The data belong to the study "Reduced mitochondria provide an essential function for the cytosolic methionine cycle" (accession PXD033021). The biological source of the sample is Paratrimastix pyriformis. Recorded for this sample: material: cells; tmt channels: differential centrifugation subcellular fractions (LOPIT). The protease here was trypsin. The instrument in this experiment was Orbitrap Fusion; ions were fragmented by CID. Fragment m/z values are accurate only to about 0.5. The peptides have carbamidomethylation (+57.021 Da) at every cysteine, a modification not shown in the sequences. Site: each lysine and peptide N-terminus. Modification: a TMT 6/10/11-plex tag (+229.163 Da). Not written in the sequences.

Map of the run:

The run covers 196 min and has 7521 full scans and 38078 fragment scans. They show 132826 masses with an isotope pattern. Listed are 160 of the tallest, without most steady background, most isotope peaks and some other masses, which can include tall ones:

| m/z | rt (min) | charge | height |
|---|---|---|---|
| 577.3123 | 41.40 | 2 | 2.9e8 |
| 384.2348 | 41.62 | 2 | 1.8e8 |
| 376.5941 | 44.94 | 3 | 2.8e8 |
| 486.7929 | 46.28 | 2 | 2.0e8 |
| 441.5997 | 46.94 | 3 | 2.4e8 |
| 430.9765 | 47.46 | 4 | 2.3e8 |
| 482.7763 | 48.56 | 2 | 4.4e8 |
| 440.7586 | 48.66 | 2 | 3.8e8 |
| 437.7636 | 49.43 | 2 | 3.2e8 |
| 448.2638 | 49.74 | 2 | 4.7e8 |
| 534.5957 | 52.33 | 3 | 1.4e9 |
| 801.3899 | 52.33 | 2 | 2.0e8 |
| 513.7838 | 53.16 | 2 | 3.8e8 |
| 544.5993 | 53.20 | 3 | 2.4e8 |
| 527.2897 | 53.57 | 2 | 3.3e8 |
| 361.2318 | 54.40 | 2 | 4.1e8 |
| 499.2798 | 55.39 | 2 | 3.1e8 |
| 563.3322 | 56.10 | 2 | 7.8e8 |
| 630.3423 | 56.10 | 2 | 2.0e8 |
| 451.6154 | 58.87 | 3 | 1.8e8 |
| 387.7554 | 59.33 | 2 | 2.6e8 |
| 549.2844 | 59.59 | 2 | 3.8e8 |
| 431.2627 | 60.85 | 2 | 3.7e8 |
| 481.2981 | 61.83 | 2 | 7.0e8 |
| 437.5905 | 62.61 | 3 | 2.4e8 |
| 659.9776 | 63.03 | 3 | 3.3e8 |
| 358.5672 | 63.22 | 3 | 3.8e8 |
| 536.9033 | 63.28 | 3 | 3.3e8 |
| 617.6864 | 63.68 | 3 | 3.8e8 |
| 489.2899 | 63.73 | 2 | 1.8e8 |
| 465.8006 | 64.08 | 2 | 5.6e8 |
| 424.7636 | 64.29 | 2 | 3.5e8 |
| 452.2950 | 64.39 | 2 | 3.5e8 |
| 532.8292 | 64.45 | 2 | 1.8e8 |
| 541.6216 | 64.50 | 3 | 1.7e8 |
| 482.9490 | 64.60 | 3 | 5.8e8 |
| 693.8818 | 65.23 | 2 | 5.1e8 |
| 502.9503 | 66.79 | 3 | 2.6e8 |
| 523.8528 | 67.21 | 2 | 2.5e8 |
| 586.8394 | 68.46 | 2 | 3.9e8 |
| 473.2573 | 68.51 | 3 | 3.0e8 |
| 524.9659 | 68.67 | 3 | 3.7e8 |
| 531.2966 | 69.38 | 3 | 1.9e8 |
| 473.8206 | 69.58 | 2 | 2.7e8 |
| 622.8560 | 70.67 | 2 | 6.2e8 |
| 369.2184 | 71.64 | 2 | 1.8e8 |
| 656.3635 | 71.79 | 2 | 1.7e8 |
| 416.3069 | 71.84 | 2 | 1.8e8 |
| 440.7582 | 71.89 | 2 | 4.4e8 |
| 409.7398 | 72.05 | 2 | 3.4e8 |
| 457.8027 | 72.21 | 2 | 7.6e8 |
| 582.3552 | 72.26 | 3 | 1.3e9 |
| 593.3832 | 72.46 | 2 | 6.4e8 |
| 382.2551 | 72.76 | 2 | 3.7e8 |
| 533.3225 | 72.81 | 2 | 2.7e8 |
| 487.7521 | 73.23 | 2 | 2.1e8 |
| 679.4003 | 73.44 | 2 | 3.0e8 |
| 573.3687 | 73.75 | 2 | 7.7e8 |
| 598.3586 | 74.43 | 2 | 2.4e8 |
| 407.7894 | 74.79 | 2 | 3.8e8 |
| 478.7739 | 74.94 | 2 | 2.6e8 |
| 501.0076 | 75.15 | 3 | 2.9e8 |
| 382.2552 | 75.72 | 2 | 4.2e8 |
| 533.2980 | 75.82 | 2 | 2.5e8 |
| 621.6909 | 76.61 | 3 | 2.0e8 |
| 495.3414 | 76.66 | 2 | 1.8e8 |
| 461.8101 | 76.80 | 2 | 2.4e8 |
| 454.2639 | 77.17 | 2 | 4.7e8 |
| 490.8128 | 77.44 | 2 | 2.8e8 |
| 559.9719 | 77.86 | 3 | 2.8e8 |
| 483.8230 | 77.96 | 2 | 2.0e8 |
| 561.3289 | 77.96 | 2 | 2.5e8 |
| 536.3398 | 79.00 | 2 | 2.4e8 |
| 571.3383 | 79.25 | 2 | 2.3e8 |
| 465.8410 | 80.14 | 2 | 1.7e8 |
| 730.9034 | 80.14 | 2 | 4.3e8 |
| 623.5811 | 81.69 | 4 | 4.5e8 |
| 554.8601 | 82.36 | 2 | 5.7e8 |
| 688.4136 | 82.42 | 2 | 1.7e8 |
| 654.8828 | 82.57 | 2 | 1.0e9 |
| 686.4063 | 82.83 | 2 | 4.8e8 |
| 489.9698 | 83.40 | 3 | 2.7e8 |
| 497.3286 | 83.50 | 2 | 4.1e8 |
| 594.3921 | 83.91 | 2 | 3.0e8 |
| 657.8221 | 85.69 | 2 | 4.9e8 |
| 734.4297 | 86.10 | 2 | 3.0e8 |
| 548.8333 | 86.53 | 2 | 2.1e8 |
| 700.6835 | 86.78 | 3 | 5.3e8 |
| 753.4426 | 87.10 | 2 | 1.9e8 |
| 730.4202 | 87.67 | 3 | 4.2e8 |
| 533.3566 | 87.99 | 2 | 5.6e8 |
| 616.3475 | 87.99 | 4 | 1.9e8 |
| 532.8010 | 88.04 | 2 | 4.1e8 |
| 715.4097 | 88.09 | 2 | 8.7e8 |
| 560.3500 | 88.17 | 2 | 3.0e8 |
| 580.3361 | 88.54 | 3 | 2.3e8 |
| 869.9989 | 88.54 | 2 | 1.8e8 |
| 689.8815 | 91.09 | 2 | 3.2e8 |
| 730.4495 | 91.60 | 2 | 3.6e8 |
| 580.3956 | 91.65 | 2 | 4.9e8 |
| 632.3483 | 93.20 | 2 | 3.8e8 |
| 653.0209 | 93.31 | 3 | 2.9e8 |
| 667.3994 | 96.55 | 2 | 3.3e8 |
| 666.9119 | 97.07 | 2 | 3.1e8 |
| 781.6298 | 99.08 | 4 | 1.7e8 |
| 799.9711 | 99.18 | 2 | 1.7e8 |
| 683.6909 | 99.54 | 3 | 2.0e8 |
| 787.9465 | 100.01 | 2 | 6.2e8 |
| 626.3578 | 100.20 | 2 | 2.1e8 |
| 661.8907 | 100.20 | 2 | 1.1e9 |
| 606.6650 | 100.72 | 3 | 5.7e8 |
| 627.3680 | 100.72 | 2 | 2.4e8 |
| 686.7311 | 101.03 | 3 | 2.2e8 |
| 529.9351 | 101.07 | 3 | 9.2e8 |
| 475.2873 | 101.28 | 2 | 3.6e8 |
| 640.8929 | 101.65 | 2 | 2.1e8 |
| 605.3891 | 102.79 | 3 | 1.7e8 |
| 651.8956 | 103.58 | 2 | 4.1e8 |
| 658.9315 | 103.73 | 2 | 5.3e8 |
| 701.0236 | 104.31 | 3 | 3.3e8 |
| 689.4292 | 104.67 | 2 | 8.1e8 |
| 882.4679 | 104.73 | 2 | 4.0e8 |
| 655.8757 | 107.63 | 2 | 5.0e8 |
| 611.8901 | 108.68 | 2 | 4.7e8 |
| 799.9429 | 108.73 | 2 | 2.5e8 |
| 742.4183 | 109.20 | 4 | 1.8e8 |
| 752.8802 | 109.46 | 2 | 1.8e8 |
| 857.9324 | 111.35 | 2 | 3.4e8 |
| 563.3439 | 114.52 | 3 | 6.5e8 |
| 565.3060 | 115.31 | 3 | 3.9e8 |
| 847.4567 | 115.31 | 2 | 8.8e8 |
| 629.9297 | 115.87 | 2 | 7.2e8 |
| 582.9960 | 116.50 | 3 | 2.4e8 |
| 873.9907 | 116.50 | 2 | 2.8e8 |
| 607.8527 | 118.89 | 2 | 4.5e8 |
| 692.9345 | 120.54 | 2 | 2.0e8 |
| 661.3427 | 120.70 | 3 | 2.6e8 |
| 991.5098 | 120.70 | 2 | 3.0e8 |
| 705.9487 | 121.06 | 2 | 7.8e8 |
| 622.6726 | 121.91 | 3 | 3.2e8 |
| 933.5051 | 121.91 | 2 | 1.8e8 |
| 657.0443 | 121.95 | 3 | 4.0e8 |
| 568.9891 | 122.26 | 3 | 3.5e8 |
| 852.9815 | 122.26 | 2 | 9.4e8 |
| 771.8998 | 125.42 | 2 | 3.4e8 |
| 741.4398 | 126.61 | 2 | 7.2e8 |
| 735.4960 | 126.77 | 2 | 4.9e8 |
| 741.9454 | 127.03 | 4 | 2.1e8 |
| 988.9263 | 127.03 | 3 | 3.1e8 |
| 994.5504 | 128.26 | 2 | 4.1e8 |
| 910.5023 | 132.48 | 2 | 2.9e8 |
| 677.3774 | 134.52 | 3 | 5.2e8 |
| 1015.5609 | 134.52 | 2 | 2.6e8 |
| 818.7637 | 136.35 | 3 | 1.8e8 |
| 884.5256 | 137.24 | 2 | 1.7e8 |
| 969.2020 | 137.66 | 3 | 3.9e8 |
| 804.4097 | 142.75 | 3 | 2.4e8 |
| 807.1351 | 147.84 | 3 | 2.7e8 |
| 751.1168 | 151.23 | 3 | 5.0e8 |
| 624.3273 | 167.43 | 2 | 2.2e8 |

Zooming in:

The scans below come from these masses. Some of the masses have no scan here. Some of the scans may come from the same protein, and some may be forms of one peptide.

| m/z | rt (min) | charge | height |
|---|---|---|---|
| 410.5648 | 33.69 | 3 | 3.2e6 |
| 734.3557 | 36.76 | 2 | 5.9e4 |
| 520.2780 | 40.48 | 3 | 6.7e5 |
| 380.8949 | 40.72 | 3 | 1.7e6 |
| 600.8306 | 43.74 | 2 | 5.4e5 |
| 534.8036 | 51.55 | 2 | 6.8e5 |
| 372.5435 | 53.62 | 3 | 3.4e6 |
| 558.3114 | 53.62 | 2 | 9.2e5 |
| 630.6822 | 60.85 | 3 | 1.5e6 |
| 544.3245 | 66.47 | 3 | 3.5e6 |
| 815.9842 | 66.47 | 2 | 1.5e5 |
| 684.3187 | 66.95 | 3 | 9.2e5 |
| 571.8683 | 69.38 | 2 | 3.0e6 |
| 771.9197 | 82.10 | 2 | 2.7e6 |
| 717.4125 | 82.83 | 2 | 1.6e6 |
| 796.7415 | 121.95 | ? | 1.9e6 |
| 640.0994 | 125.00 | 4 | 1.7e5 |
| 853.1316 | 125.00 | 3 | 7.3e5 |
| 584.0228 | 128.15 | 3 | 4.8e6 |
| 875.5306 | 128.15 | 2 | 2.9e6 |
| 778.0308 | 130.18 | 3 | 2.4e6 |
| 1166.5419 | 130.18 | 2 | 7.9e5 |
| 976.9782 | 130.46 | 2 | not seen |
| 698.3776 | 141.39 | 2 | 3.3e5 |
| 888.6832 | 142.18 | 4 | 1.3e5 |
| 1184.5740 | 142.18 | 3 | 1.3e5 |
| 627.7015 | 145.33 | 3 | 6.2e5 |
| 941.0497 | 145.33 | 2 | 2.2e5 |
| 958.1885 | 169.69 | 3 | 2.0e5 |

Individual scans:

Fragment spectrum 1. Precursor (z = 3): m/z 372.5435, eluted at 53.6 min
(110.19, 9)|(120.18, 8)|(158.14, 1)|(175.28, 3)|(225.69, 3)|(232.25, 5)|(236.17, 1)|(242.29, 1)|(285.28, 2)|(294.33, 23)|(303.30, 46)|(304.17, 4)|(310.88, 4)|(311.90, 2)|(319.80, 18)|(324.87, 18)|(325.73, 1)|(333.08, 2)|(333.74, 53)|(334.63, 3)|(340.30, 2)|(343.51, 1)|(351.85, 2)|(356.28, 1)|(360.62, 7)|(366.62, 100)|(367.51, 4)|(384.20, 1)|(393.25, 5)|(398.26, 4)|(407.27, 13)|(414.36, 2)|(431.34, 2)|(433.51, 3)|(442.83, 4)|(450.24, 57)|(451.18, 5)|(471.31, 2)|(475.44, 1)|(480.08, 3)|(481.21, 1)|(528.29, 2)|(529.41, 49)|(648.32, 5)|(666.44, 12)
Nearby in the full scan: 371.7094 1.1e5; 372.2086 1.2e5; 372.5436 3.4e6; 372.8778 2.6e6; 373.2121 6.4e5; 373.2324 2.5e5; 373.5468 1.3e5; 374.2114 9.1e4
Peak assignments:
175.28  y1 +R
232.25  y2 +G
303.30  y3 +A
450.24  y4 +F
225.69  y4 2+
294.33  y5 2+ +H
414.36  b2 +LA
529.41  b3 +D
666.44  b4 +H
333.74  b4 2+
407.27  b5 2+ +F
442.83  b6 2+ +A
471.31  b7 2+ +G
324.87  b4-H2O 2+
398.26  b5-H2O 2+
366.62  precursor-H2O 3+
110.19  imm H
120.18  imm F
451.18  y4 isotope
Putative peptide: LADHFAGR (confidence 99%)
From: RNA-binding protein Luc7 2 (PAPYR_2228, A0ABQ8UTZ1)

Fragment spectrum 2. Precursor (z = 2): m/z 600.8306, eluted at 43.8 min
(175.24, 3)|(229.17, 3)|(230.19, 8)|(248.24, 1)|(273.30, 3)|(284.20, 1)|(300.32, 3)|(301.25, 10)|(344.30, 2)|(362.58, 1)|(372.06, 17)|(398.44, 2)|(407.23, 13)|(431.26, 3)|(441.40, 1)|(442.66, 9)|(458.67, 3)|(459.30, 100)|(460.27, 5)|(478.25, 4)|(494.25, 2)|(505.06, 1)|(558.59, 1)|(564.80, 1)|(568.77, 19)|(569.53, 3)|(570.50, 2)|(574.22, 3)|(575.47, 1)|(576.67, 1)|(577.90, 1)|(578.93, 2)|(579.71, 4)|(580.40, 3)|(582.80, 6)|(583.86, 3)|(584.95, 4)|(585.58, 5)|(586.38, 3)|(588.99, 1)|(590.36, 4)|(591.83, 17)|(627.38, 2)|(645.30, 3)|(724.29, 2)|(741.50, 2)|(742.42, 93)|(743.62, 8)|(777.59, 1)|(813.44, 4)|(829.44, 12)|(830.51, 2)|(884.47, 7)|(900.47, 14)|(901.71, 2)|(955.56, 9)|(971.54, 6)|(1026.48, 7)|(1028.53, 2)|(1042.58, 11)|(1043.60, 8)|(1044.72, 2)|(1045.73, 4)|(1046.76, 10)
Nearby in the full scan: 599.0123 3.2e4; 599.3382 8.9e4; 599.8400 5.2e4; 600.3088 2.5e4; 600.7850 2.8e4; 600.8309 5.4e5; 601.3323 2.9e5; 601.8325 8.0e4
Peak assignments:
175.24  y1 +R
230.19  y5 2+
574.22  y6 +D
645.30  y7 +A
742.42  y8 +P
372.06  y8 2+
829.44  y9 +S
900.47  y10 +A
301.25  b1 +A
813.44  b7
884.47  b8 +A
955.56  b9 +A
1026.48  b10 +A
229.17  y2-NH3
273.30  a1
344.30  a2
431.26  a3
459.30  y5 or b3
591.83  precursor-H2O 2+
743.62  y8 isotope
830.51  y9 isotope
Putative peptide: AASPADAAAAR (confidence 99%)
From: Uncharacterized protein (PAPYR_1397, A0ABQ8UVR7)

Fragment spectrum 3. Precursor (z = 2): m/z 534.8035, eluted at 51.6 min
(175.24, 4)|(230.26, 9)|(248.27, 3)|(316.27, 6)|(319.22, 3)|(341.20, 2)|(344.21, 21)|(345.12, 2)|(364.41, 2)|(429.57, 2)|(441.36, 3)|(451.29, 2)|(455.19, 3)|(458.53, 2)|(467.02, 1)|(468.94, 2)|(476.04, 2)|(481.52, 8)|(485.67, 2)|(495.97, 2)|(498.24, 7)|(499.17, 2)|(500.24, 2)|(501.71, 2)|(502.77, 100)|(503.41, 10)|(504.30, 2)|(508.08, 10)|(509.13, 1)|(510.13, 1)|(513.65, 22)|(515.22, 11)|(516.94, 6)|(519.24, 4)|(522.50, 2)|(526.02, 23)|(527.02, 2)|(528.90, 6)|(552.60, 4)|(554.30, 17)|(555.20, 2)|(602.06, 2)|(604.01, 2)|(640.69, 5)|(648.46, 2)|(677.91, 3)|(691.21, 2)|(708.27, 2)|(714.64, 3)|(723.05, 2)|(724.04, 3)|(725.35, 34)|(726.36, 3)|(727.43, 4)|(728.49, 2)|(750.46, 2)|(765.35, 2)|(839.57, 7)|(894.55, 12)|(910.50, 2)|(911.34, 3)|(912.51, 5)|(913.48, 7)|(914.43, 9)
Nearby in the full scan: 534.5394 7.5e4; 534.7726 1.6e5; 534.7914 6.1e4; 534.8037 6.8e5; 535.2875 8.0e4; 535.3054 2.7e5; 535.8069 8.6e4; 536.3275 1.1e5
Peak assignments:
175.24  y1 +R
515.22  y5
725.35  y7 +PL
344.21  b1 +N
441.36  b2 +P
554.30  b3 +L
765.35  b6 +PGG
894.55  b7 +E
498.24  y5-NH3
316.27  a1
526.02  precursor-H2O 2+
499.17  y5-NH3 isotope
555.20  b3 isotope
726.36  y7 isotope
Putative peptide: NPLPGGER (confidence 75%); or something else (confidence 25%)
From: Uncharacterized protein (PAPYR_11313, A0ABQ8U7W9), if the peptide is right

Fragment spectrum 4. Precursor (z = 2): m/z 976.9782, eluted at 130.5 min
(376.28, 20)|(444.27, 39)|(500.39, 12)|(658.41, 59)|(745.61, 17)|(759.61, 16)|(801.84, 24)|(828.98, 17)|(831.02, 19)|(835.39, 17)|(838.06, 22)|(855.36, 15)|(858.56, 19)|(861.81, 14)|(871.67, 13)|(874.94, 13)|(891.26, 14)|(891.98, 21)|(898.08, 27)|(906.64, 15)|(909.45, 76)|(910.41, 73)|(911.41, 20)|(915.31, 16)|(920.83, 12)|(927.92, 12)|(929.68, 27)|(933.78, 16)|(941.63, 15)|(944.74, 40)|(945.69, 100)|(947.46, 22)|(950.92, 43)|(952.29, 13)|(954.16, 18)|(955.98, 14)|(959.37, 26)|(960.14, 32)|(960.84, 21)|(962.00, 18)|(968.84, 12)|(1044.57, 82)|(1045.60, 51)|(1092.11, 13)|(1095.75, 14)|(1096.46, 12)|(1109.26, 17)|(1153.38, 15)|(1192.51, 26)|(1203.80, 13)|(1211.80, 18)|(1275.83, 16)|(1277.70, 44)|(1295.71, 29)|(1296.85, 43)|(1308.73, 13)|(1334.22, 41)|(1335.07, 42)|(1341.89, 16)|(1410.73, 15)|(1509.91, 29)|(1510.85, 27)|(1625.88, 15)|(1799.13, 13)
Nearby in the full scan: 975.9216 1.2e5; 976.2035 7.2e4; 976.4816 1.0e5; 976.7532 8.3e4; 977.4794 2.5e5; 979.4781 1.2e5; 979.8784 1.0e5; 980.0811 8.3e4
Peak assignments:
909.45  y7
1295.71  y11
1410.73  y12 +D
658.41  b4
858.56  b6 +SL
929.68  b7 +A
1044.57  b8 +D
1045.60  b8 isotope
Putative peptide: AELDSLADFPTEMER (confidence 90%)
From: Bardet-Biedl syndrome 2 protein (PAPYR_3227, A0ABQ8UN31)

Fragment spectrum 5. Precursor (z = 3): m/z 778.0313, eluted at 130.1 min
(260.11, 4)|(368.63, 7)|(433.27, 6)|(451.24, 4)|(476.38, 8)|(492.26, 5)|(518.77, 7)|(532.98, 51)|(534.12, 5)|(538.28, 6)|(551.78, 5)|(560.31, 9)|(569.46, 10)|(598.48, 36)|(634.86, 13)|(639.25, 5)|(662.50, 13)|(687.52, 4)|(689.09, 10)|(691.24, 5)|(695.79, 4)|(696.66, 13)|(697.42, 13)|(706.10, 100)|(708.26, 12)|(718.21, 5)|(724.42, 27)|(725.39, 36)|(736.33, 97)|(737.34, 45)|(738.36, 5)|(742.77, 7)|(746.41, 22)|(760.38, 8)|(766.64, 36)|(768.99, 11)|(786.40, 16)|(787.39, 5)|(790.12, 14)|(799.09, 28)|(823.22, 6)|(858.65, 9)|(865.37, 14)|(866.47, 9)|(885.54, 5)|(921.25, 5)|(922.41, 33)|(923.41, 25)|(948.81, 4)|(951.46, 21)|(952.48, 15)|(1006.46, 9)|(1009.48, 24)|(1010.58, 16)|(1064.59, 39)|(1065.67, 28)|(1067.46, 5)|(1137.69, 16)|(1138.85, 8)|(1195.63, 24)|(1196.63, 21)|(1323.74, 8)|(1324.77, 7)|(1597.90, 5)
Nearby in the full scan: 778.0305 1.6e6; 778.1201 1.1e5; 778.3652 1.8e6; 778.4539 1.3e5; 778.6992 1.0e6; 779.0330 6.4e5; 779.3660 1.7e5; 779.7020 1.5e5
Peak assignments:
451.24  y3 +FER
538.28  y4 +S
639.25  y5 +T
736.33  y6 +P
368.63  y6 2+
865.37  y7 +E
922.41  y8 +G
1009.48  y9 +S
569.46  y10 2+ +Q
634.86  y11 2+ +M
708.26  b3 +EWY
951.46  b5 +DQ
1064.59  b6 +L
532.98  b6 2+
1195.63  b7 +M
598.48  b7 2+
1323.74  b8 +Q
662.50  b8 2+
706.10  b9 2+ +S
799.09  b11 2+ +GE
560.31  y10-H2O 2+
746.41  y13-H2O 2+
885.54  y15-H2O 2+
725.39  b10-H2O 2+
790.12  b11-H2O 2+
737.34  y6 isotope
866.47  y7 isotope
952.48  b5 isotope
1010.58  y9 isotope
1065.67  b6 isotope
1196.63  b7 isotope
1324.77  b8 isotope
Putative peptide: EWYDQLMQSGEPTSFER (confidence 99%)
From: Replication protein A subunit (PAPYR_1678, A0ABQ8UX76)

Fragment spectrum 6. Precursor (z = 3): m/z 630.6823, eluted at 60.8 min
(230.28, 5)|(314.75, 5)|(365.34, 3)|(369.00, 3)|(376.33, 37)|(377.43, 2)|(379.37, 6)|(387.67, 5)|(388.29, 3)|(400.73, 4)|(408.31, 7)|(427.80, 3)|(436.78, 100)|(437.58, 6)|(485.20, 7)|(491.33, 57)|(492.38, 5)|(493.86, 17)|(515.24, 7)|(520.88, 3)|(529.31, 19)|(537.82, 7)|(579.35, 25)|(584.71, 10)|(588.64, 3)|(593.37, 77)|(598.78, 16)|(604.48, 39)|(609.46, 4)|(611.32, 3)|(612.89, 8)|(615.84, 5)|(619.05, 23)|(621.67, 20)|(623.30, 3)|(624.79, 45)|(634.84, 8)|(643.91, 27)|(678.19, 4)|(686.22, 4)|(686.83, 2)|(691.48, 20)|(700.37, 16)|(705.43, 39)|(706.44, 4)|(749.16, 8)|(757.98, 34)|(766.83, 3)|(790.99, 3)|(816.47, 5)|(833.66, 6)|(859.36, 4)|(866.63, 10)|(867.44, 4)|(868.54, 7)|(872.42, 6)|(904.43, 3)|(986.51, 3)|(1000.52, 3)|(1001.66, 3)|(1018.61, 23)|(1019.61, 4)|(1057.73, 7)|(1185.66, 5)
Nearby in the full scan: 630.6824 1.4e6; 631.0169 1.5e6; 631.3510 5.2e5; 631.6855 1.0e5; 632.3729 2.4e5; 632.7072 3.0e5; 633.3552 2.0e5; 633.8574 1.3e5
Peak assignments:
376.33  y1 +K
491.33  y2 +D
604.48  y3 +I
705.43  y4 +T
833.66  y5 +Q
1018.61  y7 +NA
314.75  b3 2+ +RLE
379.37  b4 2+ +E
872.42  b5 +D
436.78  b5 2+
986.51  b6 +N
493.86  b6 2+
1057.73  b7 +A
529.31  b7 2+
1185.66  b8 +Q
593.37  b8 2+
643.91  b9 2+ +T
700.37  b10 2+ +I
757.98  b11 2+ +D
816.47  y5-NH3
691.48  b10-H2O 2+
584.71  b8-H2O 2+ or b8-NH3 2+
624.79  precursor-H2O 3+
377.43  y1 isotope
492.38  y2 isotope
706.44  y4 isotope
1019.61  y7 isotope
Putative peptide: RLEEDNAQTIDK (confidence 99%)
From: RNA-binding protein Luc7 2 (PAPYR_2228, A0ABQ8UTZ1)

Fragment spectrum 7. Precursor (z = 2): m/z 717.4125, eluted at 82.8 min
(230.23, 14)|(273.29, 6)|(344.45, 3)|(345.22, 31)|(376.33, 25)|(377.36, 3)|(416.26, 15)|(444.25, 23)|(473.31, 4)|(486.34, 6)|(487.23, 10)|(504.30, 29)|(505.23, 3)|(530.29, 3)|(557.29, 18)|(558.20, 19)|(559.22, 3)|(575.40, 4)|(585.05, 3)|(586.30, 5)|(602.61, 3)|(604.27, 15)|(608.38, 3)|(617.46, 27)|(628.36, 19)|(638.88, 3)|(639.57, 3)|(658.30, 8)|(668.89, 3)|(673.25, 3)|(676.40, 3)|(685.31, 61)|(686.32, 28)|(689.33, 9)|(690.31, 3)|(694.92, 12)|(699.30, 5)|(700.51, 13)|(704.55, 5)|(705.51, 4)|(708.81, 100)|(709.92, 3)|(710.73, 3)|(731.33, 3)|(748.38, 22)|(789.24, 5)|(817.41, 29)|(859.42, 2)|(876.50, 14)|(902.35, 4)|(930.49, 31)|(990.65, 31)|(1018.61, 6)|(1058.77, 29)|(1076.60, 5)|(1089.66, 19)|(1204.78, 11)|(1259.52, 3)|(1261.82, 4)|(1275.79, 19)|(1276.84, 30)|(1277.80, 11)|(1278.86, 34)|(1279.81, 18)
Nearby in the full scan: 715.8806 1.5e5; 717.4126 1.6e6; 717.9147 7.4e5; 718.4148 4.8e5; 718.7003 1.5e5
Peak assignments:
376.33  y1 +K
504.30  y2 +Q
617.46  y3 +I
748.38  y4 +M
876.50  y5 +Q
990.65  y6 +N
1089.66  y7 +V
345.22  b1 +D
444.25  b2 +V
558.20  b3 +N
817.41  b5 +QM
930.49  b6 +I
486.34  y2-H2O
731.33  y4-NH3
859.42  y5-NH3
416.26  a2
530.29  a3
658.30  a4
708.81  precursor-H2O 2+
377.36  y1 isotope
505.23  y2 isotope
559.22  b3 isotope
Putative peptide: DVNQMIQK (confidence 99%)
From: Bardet-Biedl syndrome 2 protein (PAPYR_3227, A0ABQ8UN31)

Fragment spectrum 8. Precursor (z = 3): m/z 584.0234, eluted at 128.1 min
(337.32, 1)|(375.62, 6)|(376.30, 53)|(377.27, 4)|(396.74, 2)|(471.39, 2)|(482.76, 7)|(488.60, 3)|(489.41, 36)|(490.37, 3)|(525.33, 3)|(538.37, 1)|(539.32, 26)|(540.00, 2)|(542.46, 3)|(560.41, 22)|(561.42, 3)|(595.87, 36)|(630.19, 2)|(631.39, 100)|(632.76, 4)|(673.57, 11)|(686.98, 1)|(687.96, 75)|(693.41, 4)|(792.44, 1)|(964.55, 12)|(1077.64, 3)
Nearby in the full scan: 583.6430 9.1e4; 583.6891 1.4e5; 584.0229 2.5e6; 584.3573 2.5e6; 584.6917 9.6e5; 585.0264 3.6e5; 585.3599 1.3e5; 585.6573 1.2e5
Peak assignments:
376.30  y1 +K
489.41  y2 +L
560.41  y3 +A
673.57  y4 +L
693.41  b4
792.44  b5 +V
396.74  b5 2+
964.55  b7 +GD
482.76  b7 2+
1077.64  b8 +I
539.32  b8 2+
595.87  b9 2+ +L
631.39  b10 2+ +A
687.96  b11 2+ +L
542.46  y3-H2O
377.27  y1 isotope
490.37  y2 isotope
561.42  y3 isotope
Putative peptide: ATYQVGDILALK (confidence 99%)
From: Replication protein A subunit (PAPYR_1678, A0ABQ8UX76)

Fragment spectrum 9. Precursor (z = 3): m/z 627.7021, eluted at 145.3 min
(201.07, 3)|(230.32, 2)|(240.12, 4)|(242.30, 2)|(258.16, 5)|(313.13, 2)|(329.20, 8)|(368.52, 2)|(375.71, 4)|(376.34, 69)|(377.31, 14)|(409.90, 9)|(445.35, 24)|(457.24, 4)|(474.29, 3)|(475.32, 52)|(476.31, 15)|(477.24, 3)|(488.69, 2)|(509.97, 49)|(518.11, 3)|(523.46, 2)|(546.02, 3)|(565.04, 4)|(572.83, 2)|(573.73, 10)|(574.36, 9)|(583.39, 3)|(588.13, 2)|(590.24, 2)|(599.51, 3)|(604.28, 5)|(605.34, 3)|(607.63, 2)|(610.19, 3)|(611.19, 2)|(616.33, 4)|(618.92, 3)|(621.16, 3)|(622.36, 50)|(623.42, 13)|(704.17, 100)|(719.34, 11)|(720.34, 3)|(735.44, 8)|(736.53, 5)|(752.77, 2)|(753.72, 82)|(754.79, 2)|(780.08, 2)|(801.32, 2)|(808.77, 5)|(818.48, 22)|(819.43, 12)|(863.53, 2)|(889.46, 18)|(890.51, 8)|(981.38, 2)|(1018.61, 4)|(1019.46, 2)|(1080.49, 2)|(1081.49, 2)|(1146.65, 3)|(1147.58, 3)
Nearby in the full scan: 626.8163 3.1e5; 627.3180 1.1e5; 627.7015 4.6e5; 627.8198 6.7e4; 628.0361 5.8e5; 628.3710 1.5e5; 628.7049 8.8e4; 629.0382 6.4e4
Peak assignments:
376.34  y1 +K
475.32  y2 +V
622.36  y3 +F
735.44  y4 +L
863.53  y5 +Q
329.20  b1 +V
719.34  b4 +FNE
818.48  b5 +V
409.90  b5 2+
889.46  b6 +A
445.35  b6 2+
1018.61  b7 +E
509.97  b7 2+
1146.65  b8 +Q
573.73  b8 2+
704.17  b10 2+ +LF
753.72  b11 2+ +V
572.83  y8-H2O 2+
377.31  y1 isotope
623.42  y3 isotope
720.34  b4 isotope
736.53  y4 isotope
819.43  b5 isotope
890.51  b6 isotope
1019.46  b7 isotope
1147.58  b8 isotope
Putative peptide: VFNEVAEQLFVK (confidence 99%)
From: Replication protein A subunit (PAPYR_1678, A0ABQ8UX76)

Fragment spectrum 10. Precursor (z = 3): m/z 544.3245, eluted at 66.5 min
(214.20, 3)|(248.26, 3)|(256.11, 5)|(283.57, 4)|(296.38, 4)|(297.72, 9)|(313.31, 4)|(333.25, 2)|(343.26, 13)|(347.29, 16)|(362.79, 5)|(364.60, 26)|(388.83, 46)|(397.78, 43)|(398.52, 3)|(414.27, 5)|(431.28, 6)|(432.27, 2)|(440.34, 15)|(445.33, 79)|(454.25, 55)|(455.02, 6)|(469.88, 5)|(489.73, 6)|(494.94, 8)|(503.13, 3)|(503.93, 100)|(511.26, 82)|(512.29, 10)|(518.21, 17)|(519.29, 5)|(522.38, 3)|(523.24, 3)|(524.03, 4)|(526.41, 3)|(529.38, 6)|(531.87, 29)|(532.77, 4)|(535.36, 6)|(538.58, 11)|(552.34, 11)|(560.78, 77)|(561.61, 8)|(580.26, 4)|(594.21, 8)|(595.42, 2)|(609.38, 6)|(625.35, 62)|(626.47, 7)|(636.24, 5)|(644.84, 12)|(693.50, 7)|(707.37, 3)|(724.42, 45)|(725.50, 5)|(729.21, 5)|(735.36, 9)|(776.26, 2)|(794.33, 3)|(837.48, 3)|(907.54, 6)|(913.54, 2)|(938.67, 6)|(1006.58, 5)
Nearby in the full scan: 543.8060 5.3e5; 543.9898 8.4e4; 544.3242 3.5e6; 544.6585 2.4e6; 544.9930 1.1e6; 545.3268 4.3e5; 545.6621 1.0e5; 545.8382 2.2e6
Peak assignments:
343.26  y3 +PAR
414.27  y4 +A
511.26  y5 +P
256.11  y5 2+
625.35  y6 +N
724.42  y7 +V
362.79  y7 2+
837.48  y8 +I
938.67  y9 +T
469.88  y9 2+
297.72  b4 2+
347.29  b5 2+ +V
397.78  b6 2+ +T
907.54  b7 +I
454.25  b7 2+
1006.58  b8 +V
503.93  b8 2+
560.78  b9 2+ +N
609.38  b10 2+ +P
644.84  b11 2+ +A
445.33  b7-H2O 2+
538.58  precursor-H2O 3+
512.29  y5 isotope
626.47  y6 isotope
725.50  y7 isotope
Putative peptide: AHGVVTIVNPAPAR (confidence 99%)
From: Ribokinase (PAPYR_3661, A0ABQ8URC1)

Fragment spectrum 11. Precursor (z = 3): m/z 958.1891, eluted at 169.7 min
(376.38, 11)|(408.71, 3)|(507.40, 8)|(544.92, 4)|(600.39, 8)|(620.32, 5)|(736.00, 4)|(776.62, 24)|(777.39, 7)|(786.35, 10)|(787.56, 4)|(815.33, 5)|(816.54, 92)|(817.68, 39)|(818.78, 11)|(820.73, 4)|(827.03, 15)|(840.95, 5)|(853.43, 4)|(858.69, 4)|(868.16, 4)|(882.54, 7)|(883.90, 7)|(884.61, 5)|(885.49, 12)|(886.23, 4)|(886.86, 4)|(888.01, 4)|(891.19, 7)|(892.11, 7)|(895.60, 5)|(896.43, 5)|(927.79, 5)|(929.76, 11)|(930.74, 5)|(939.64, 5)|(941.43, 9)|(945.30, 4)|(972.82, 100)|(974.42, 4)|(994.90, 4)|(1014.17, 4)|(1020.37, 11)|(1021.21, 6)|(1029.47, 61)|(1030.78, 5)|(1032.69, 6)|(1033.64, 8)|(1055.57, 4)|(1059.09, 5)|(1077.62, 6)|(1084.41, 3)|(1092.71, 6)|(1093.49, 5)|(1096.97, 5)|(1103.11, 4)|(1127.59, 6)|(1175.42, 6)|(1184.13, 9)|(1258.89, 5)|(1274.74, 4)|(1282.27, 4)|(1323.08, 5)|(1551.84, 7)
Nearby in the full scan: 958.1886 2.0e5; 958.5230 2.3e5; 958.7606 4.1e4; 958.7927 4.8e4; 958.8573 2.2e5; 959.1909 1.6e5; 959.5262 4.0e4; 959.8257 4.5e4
Peak assignments:
376.38  y1 +K
507.40  y2 +M
816.54  y5 +PVL
929.76  y6 +I
1092.71  y7 +Y
600.39  b3 +QEI
786.35  b4 +W
885.49  b5 +V
1032.69  b6 +F
1274.74  b8 +NQ
1551.84  b10 +NY
776.62  b10 2+
827.03  b11 2+ +T
972.82  b13 2+ +QY
1029.47  b14 2+ +I
1077.62  b15 2+ +P
1020.37  b14-H2O 2+
817.68  y5 isotope
930.74  y6 isotope
Putative peptide: QEIWVFNQNYTQYIPVLMK (confidence 99%)
From: Regulatory-associated protein of mTOR (PAPYR_663, A0ABQ8V0Q0)

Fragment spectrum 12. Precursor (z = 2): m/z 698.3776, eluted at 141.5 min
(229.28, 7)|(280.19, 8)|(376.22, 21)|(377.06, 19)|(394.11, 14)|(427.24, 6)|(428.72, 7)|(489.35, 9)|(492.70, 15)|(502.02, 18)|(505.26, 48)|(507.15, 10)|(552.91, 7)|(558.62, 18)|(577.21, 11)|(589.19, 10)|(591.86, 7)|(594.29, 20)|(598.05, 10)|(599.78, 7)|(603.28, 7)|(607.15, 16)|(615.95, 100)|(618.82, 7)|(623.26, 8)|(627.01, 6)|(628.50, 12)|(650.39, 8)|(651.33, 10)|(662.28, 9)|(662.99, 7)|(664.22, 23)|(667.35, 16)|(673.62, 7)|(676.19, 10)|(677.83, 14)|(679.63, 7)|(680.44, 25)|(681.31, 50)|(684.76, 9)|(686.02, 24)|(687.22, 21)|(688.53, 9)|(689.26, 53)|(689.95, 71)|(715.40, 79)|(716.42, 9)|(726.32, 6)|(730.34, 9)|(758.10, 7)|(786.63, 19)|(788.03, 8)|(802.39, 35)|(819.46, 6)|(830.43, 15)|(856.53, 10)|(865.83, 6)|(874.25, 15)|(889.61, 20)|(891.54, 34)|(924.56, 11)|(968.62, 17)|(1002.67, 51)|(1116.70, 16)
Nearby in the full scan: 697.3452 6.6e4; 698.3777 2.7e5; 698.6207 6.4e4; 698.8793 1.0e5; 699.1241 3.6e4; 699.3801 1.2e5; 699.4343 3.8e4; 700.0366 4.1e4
Peak assignments:
280.19  y2 +NF
394.11  y3 +N
507.15  y4 +L
594.29  y5 +S
681.31  y6 +S
891.54  y8 +PI
505.26  b2 +FQ
715.40  b4 +PI
802.39  b5 +S
889.61  b6 +S
1002.67  b7 +L
1116.70  b8 +N
376.22  y3-H2O
489.35  y4-H2O
577.21  y5-NH3
664.22  y6-NH3
689.26  precursor-H2O 2+
716.42  b4 isotope
Putative peptide: FQPISSLNNF (confidence 99%)
From: Replication protein A subunit (PAPYR_1678, A0ABQ8UX76)

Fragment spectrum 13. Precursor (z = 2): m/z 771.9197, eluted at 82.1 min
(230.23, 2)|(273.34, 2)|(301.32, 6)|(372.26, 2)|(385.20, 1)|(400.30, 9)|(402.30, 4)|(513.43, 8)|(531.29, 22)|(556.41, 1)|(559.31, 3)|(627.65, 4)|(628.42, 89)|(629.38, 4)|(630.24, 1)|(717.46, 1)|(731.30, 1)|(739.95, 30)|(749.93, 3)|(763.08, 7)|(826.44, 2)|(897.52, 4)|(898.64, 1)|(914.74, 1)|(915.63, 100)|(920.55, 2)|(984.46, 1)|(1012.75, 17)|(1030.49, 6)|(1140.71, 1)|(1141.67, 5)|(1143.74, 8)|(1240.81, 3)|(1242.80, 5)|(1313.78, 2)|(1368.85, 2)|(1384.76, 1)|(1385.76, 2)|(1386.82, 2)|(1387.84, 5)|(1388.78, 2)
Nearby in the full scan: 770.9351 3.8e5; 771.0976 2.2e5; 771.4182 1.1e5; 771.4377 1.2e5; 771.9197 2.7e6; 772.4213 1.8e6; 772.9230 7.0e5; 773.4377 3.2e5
Peak assignments:
402.30  y3 +VQR
531.29  y4 +E
915.63  y8
1030.49  y9 +D
1143.74  y10 +L
1242.80  y11 +V
301.32  b1 +A
400.30  b2 +V
513.43  b3 +L
628.42  b4 +D
1012.75  b8
1141.67  b9 +E
1240.81  b10 +V
1368.85  b11 +Q
763.08  precursor-H2O 2+
Putative peptide: AVLDPTADEVQR (confidence 99%)
From: Regulatory-associated protein of mTOR (PAPYR_663, A0ABQ8V0Q0)

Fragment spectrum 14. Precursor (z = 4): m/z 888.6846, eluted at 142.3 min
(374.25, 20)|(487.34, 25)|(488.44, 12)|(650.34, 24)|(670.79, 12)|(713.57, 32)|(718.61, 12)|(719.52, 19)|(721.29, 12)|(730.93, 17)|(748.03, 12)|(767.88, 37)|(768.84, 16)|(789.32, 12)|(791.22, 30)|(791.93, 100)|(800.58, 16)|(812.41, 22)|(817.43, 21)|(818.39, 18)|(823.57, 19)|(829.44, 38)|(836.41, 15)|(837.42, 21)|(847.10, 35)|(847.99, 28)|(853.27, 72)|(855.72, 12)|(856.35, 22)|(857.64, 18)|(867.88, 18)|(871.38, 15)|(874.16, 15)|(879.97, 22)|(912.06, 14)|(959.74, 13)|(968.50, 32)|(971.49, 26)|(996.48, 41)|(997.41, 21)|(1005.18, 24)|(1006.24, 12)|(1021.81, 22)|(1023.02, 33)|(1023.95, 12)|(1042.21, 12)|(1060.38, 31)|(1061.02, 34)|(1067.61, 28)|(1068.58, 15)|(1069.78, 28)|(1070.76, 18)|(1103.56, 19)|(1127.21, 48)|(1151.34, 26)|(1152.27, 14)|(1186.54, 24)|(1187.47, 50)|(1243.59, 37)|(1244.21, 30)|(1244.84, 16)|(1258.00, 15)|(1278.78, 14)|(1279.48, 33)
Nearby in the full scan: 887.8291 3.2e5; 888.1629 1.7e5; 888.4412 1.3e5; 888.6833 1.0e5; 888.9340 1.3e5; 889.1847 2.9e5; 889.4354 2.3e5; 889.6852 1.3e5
Peak assignments:
374.25  y3 +QAR
487.34  y4 +L
650.34  y5 +Y
721.29  y6 +A
836.41  y7 +D
996.48  y8 +C
1067.61  y9 +A
857.64  b7
912.06  b16 2+
1005.18  b18 2+ +GE
1069.78  b19 2+ +E
1151.34  b20 2+ +Y
1186.54  b21 2+ +A
1243.59  b22 2+ +L
1278.78  b23 2+ +A
997.41  y8 isotope
1068.58  y9 isotope
Putative peptide: VGEASALCVLGDVHNAGEEYALACDAYLQAR (confidence 90%)
From: Uncharacterized protein (PAPYR_2286, A0ABQ8UV54)

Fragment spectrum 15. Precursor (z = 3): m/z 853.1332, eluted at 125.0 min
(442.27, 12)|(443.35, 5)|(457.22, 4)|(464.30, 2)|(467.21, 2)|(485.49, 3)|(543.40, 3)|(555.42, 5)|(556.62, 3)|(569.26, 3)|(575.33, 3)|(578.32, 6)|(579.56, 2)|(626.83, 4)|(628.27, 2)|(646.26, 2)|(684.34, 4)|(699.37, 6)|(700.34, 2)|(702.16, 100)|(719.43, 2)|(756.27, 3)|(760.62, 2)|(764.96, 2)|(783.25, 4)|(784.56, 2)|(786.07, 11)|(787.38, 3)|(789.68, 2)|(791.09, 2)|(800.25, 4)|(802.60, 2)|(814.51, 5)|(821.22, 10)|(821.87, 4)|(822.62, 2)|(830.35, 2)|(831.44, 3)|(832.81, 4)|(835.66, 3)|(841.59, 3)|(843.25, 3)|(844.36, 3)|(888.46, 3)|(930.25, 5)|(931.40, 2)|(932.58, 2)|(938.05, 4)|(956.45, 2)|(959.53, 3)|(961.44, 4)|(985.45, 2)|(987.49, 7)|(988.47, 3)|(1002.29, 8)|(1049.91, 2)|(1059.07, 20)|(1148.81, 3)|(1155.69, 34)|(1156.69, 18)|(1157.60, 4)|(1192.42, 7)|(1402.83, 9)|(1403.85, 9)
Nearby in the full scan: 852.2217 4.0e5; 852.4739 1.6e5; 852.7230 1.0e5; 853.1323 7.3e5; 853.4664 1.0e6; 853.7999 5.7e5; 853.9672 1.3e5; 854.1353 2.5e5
Peak assignments:
442.27  y4
555.42  y5 +L
684.34  y6 +E
1402.83  y14
702.16  y14 2+
786.07  y16 2+ +PA
814.51  y17 2+ +G
628.27  b4
699.37  b5 +A
987.49  b9
1155.69  b11 +PA
626.83  b12 2+ +P
443.35  y4 isotope
700.34  b5 isotope
988.47  b9 isotope
1156.69  b11 isotope
1403.85  y14 isotope
Putative peptide: AVDLAGSSGPAPPPGDGVVELPAVR (confidence 99%)
From: Uncharacterized protein (PAPYR_1397, A0ABQ8UVR7)

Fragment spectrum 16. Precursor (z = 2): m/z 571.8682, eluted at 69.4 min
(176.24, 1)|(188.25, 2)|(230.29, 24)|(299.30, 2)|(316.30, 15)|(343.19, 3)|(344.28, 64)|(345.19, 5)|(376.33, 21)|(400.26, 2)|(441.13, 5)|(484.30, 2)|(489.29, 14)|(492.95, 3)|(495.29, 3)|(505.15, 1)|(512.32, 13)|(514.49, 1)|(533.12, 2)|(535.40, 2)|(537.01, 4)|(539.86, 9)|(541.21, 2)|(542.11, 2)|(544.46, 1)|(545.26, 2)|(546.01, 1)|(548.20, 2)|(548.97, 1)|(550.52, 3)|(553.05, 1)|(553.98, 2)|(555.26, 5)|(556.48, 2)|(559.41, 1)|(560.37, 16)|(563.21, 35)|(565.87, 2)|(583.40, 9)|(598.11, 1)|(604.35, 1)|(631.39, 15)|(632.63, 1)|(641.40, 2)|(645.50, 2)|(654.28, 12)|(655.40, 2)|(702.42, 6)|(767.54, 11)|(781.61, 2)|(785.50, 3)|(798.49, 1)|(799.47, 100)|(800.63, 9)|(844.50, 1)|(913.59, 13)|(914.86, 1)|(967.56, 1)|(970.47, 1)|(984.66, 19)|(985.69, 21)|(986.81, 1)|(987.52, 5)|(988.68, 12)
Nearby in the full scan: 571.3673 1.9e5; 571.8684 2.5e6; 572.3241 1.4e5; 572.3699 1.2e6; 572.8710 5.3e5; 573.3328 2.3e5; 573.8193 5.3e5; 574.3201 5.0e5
Peak assignments:
376.33  y1 +K
489.29  y2 +L
560.37  y3 +A
631.39  y4 +A
702.42  y5 +A
799.47  y6 +P
344.28  b1 +N
441.13  b2 +P
512.32  b3 +A
583.40  b4 +A
654.28  b5 +A
767.54  b6 +L
495.29  b3-NH3
484.30  a3
555.26  a4
316.30  a1 or y4 2+
563.21  precursor-H2O 2+
655.40  b5 isotope
800.63  y6 isotope
Putative peptide: NPAAALK (confidence 99%)
From: Uncharacterized protein (PAPYR_2286, A0ABQ8UV54)

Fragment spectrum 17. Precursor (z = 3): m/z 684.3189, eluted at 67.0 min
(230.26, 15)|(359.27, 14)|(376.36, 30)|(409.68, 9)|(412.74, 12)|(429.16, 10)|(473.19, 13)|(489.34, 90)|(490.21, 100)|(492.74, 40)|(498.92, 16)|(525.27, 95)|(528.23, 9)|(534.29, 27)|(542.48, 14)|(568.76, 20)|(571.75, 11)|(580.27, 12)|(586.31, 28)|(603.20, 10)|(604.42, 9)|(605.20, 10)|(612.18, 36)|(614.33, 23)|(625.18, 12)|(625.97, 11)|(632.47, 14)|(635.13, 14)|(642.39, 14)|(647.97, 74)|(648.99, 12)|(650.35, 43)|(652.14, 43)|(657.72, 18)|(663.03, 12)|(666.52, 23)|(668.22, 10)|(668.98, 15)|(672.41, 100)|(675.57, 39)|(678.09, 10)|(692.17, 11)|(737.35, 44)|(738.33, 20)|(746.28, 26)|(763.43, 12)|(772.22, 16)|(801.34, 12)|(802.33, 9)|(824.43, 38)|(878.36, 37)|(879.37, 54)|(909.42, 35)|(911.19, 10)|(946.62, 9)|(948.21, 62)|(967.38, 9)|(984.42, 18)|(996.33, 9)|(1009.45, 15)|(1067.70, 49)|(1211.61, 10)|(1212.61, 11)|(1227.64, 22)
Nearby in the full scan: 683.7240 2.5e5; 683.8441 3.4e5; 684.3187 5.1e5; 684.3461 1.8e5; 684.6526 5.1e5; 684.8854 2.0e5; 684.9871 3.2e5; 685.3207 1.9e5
Peak assignments:
376.36  y1 +K
490.21  y2 +N
650.35  y3 +C
737.35  y4 +S
824.43  y5 +S
412.74  y5 2+
984.42  y6 +C
492.74  y6 2+
528.23  y7 2+ +A
571.75  y8 2+ +S
473.19  b2 +EN
586.31  b3 +I
746.28  b4 +C
909.42  b5 +Y
996.33  b6 +S
498.92  b6 2+
1067.70  b7 +A
534.29  b7 2+
1227.64  b8 +C
614.33  b8 2+
657.72  b9 2+ +S
525.27  b7-H2O 2+
359.27  b1 or y1-NH3
738.33  y4 isotope
Putative peptide: ENICYSACSSCNK (confidence 99%)
From: Replication protein A subunit (PAPYR_1678, A0ABQ8UX76)

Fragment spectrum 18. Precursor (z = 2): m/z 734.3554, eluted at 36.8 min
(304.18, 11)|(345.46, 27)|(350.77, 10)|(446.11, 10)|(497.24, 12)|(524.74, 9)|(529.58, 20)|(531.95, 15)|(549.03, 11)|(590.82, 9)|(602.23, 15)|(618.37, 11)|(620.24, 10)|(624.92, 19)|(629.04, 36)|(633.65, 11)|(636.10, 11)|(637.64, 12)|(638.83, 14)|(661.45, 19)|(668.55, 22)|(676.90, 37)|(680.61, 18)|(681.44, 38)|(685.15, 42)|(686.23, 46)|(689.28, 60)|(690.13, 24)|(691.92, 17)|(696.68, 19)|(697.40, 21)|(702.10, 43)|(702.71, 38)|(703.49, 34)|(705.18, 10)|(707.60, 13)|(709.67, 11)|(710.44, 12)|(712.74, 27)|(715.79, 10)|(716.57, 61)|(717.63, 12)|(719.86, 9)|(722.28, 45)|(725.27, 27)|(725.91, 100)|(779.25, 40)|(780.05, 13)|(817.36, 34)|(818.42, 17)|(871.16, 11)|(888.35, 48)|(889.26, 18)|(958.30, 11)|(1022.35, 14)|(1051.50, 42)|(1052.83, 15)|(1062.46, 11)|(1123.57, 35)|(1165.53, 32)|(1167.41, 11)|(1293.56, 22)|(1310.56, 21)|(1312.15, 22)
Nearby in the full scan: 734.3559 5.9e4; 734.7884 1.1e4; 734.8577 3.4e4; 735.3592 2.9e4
Peak assignments:
779.25  y6
1022.35  y8 +NE
1123.57  y9 +T
689.28  b4
817.36  b5 +Q
888.35  b6 +A
1051.50  b7 +Y
1165.53  b8 +N
1293.56  b9 +Q
725.27  precursor-H2O 2+
690.13  b4 isotope
818.42  b5 isotope
889.26  b6 isotope
Putative peptide: DTNEQAYNQR (confidence 99%)
From: Replication protein A subunit (PAPYR_1678, A0ABQ8UX76)

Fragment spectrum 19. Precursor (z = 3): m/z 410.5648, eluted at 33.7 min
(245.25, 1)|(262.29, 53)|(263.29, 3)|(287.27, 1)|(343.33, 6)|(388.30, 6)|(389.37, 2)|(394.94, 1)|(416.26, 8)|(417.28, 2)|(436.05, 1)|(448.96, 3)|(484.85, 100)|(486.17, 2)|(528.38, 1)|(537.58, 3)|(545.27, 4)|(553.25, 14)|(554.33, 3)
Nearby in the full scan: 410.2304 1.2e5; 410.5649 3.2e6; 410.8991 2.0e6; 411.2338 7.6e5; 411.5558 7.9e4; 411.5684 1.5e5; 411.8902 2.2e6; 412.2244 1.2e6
Peak assignments:
262.29  y2 +SR
545.27  y5 +PAD
416.26  b2 +GE
343.33  b4 2+ +IR
484.85  b7 2+ +PAD
388.30  a2
417.28  b2 isotope
Putative peptide: GEIRPADSR (confidence 80%); or something else (confidence 20%)
From: Replication protein A subunit (PAPYR_1678, A0ABQ8UX76), if the peptide is right

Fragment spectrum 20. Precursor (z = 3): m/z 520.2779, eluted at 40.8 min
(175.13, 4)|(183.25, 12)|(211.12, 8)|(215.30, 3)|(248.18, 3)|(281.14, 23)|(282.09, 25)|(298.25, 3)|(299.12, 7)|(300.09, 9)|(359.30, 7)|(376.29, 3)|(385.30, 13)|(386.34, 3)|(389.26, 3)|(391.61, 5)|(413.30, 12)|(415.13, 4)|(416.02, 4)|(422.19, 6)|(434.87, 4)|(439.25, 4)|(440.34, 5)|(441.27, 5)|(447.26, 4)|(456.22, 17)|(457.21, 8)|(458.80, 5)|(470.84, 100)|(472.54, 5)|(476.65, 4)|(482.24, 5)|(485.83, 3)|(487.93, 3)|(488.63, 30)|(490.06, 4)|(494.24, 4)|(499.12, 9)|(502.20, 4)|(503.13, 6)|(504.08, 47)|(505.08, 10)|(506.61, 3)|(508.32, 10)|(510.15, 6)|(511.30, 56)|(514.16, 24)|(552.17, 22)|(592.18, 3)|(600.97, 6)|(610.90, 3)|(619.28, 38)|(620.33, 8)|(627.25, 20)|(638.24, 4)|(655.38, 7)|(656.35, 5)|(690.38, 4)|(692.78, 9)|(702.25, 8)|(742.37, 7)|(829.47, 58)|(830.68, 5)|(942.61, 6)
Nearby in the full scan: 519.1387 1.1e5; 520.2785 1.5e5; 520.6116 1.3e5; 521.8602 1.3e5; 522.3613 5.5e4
Peak assignments:
175.13  y1 +R
456.22  y4 +PPS
619.28  y5 +Y
413.30  b6 2+
470.84  b7 2+ +D
600.97  b9 2+ +YP
692.78  b11 2+ +PS
552.17  b8 2+ or y10 2+
620.33  y5 isotope
Putative peptide: RAPPSSDYPPSR (confidence 99%)
From: RRM domain-containing protein (PAPYR_5114, A0ABQ8UIK3)

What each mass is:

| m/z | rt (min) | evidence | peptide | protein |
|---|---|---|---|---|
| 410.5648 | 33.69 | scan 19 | GEIRPADSR (uncertain) | Replication protein A subunit (A0ABQ8UX76), if the peptide is right |
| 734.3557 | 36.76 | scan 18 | DTNEQAYNQR | Replication protein A subunit (A0ABQ8UX76) |
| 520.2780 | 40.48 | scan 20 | RAPPSSDYPPSR | RRM domain-containing protein (A0ABQ8UIK3) |
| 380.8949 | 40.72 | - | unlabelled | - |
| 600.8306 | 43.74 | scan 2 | AASPADAAAAR | Uncharacterized protein (A0ABQ8UVR7) |
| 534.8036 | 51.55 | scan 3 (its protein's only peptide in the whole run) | NPLPGGER (uncertain) | Uncharacterized protein (A0ABQ8U7W9), if the peptide is right (rests on one peptide) |
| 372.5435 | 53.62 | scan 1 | LADHFAGR | RNA-binding protein Luc7 2 (A0ABQ8UTZ1) |
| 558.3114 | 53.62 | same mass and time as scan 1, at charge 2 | LADHFAGR | RNA-binding protein Luc7 2 (A0ABQ8UTZ1) |
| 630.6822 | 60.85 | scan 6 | RLEEDNAQTIDK | RNA-binding protein Luc7 2 (A0ABQ8UTZ1) |
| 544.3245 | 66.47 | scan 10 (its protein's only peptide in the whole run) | AHGVVTIVNPAPAR | Ribokinase (A0ABQ8URC1) (rests on one peptide) |
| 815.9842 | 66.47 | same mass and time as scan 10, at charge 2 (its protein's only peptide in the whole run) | AHGVVTIVNPAPAR | Ribokinase (A0ABQ8URC1) (rests on one peptide) |
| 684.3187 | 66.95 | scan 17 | ENICYSACSSCNK | Replication protein A subunit (A0ABQ8UX76) |
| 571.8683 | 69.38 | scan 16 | NPAAALK | Uncharacterized protein (A0ABQ8UV54) |
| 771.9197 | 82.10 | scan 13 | AVLDPTADEVQR | Regulatory-associated protein of mTOR (A0ABQ8V0Q0) |
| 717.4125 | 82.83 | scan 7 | DVNQMIQK | Bardet-Biedl syndrome 2 protein (A0ABQ8UN31) |
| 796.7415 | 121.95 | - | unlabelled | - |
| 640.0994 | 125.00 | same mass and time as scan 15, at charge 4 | AVDLAGSSGPAPPPGDGVVELPAVR | Uncharacterized protein (A0ABQ8UVR7) |
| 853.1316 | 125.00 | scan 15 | AVDLAGSSGPAPPPGDGVVELPAVR | Uncharacterized protein (A0ABQ8UVR7) |
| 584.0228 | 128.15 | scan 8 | ATYQVGDILALK | Replication protein A subunit (A0ABQ8UX76) |
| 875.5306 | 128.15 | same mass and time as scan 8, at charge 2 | ATYQVGDILALK | Replication protein A subunit (A0ABQ8UX76) |
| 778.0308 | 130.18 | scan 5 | EWYDQLMQSGEPTSFER | Replication protein A subunit (A0ABQ8UX76) |
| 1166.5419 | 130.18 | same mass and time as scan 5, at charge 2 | EWYDQLMQSGEPTSFER | Replication protein A subunit (A0ABQ8UX76) |
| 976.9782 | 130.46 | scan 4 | AELDSLADFPTEMER | Bardet-Biedl syndrome 2 protein (A0ABQ8UN31) |
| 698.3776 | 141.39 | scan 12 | FQPISSLNNF | Replication protein A subunit (A0ABQ8UX76) |
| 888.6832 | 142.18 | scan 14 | VGEASALCVLGDVHNAGEEYALACDAYLQAR | Uncharacterized protein (A0ABQ8UV54) |
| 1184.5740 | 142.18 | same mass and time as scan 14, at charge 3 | VGEASALCVLGDVHNAGEEYALACDAYLQAR | Uncharacterized protein (A0ABQ8UV54) |
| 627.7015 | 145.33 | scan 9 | VFNEVAEQLFVK | Replication protein A subunit (A0ABQ8UX76) |
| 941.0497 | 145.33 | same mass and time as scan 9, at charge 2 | VFNEVAEQLFVK | Replication protein A subunit (A0ABQ8UX76) |
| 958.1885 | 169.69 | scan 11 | QEIWVFNQNYTQYIPVLMK | Regulatory-associated protein of mTOR (A0ABQ8V0Q0) |

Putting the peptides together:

- Scans 1 and 6: 2 peptides of RNA-binding protein Luc7 2 (PAPYR_2228, A0ABQ8UTZ1). These scans cover residues 105-116 and 211-218 of its 267 residues.
- Scans 2 and 15: 2 peptides of Uncharacterized protein (PAPYR_1397, A0ABQ8UVR7). These scans cover residues 817-841 and 1022-1032 of its 3033 residues.
- Scans 4 and 7: 2 peptides of Bardet-Biedl syndrome 2 protein (PAPYR_3227, A0ABQ8UN31). These scans cover residues 630-644 and 726-733 of its 742 residues.
- Scans 5, 8, 9, 12, 17 and 18: 6 peptides of Replication protein A subunit (PAPYR_1678, A0ABQ8UX76). These scans cover residues 1470-1479, 1661-1672, 1707-1723, 1769-1781, 1825-1836 and 1847-1856 of its 1922 residues. Scan 19 may belong here too.
- Scans 11 and 13: 2 peptides of Regulatory-associated protein of mTOR (PAPYR_663, A0ABQ8V0Q0). These scans cover residues 100-111 and 141-159 of its 301 residues.
- Scans 14 and 16: 2 peptides of Uncharacterized protein (PAPYR_2286, A0ABQ8UV54). These scans cover residues 67-97 and 266-272 of its 382 residues.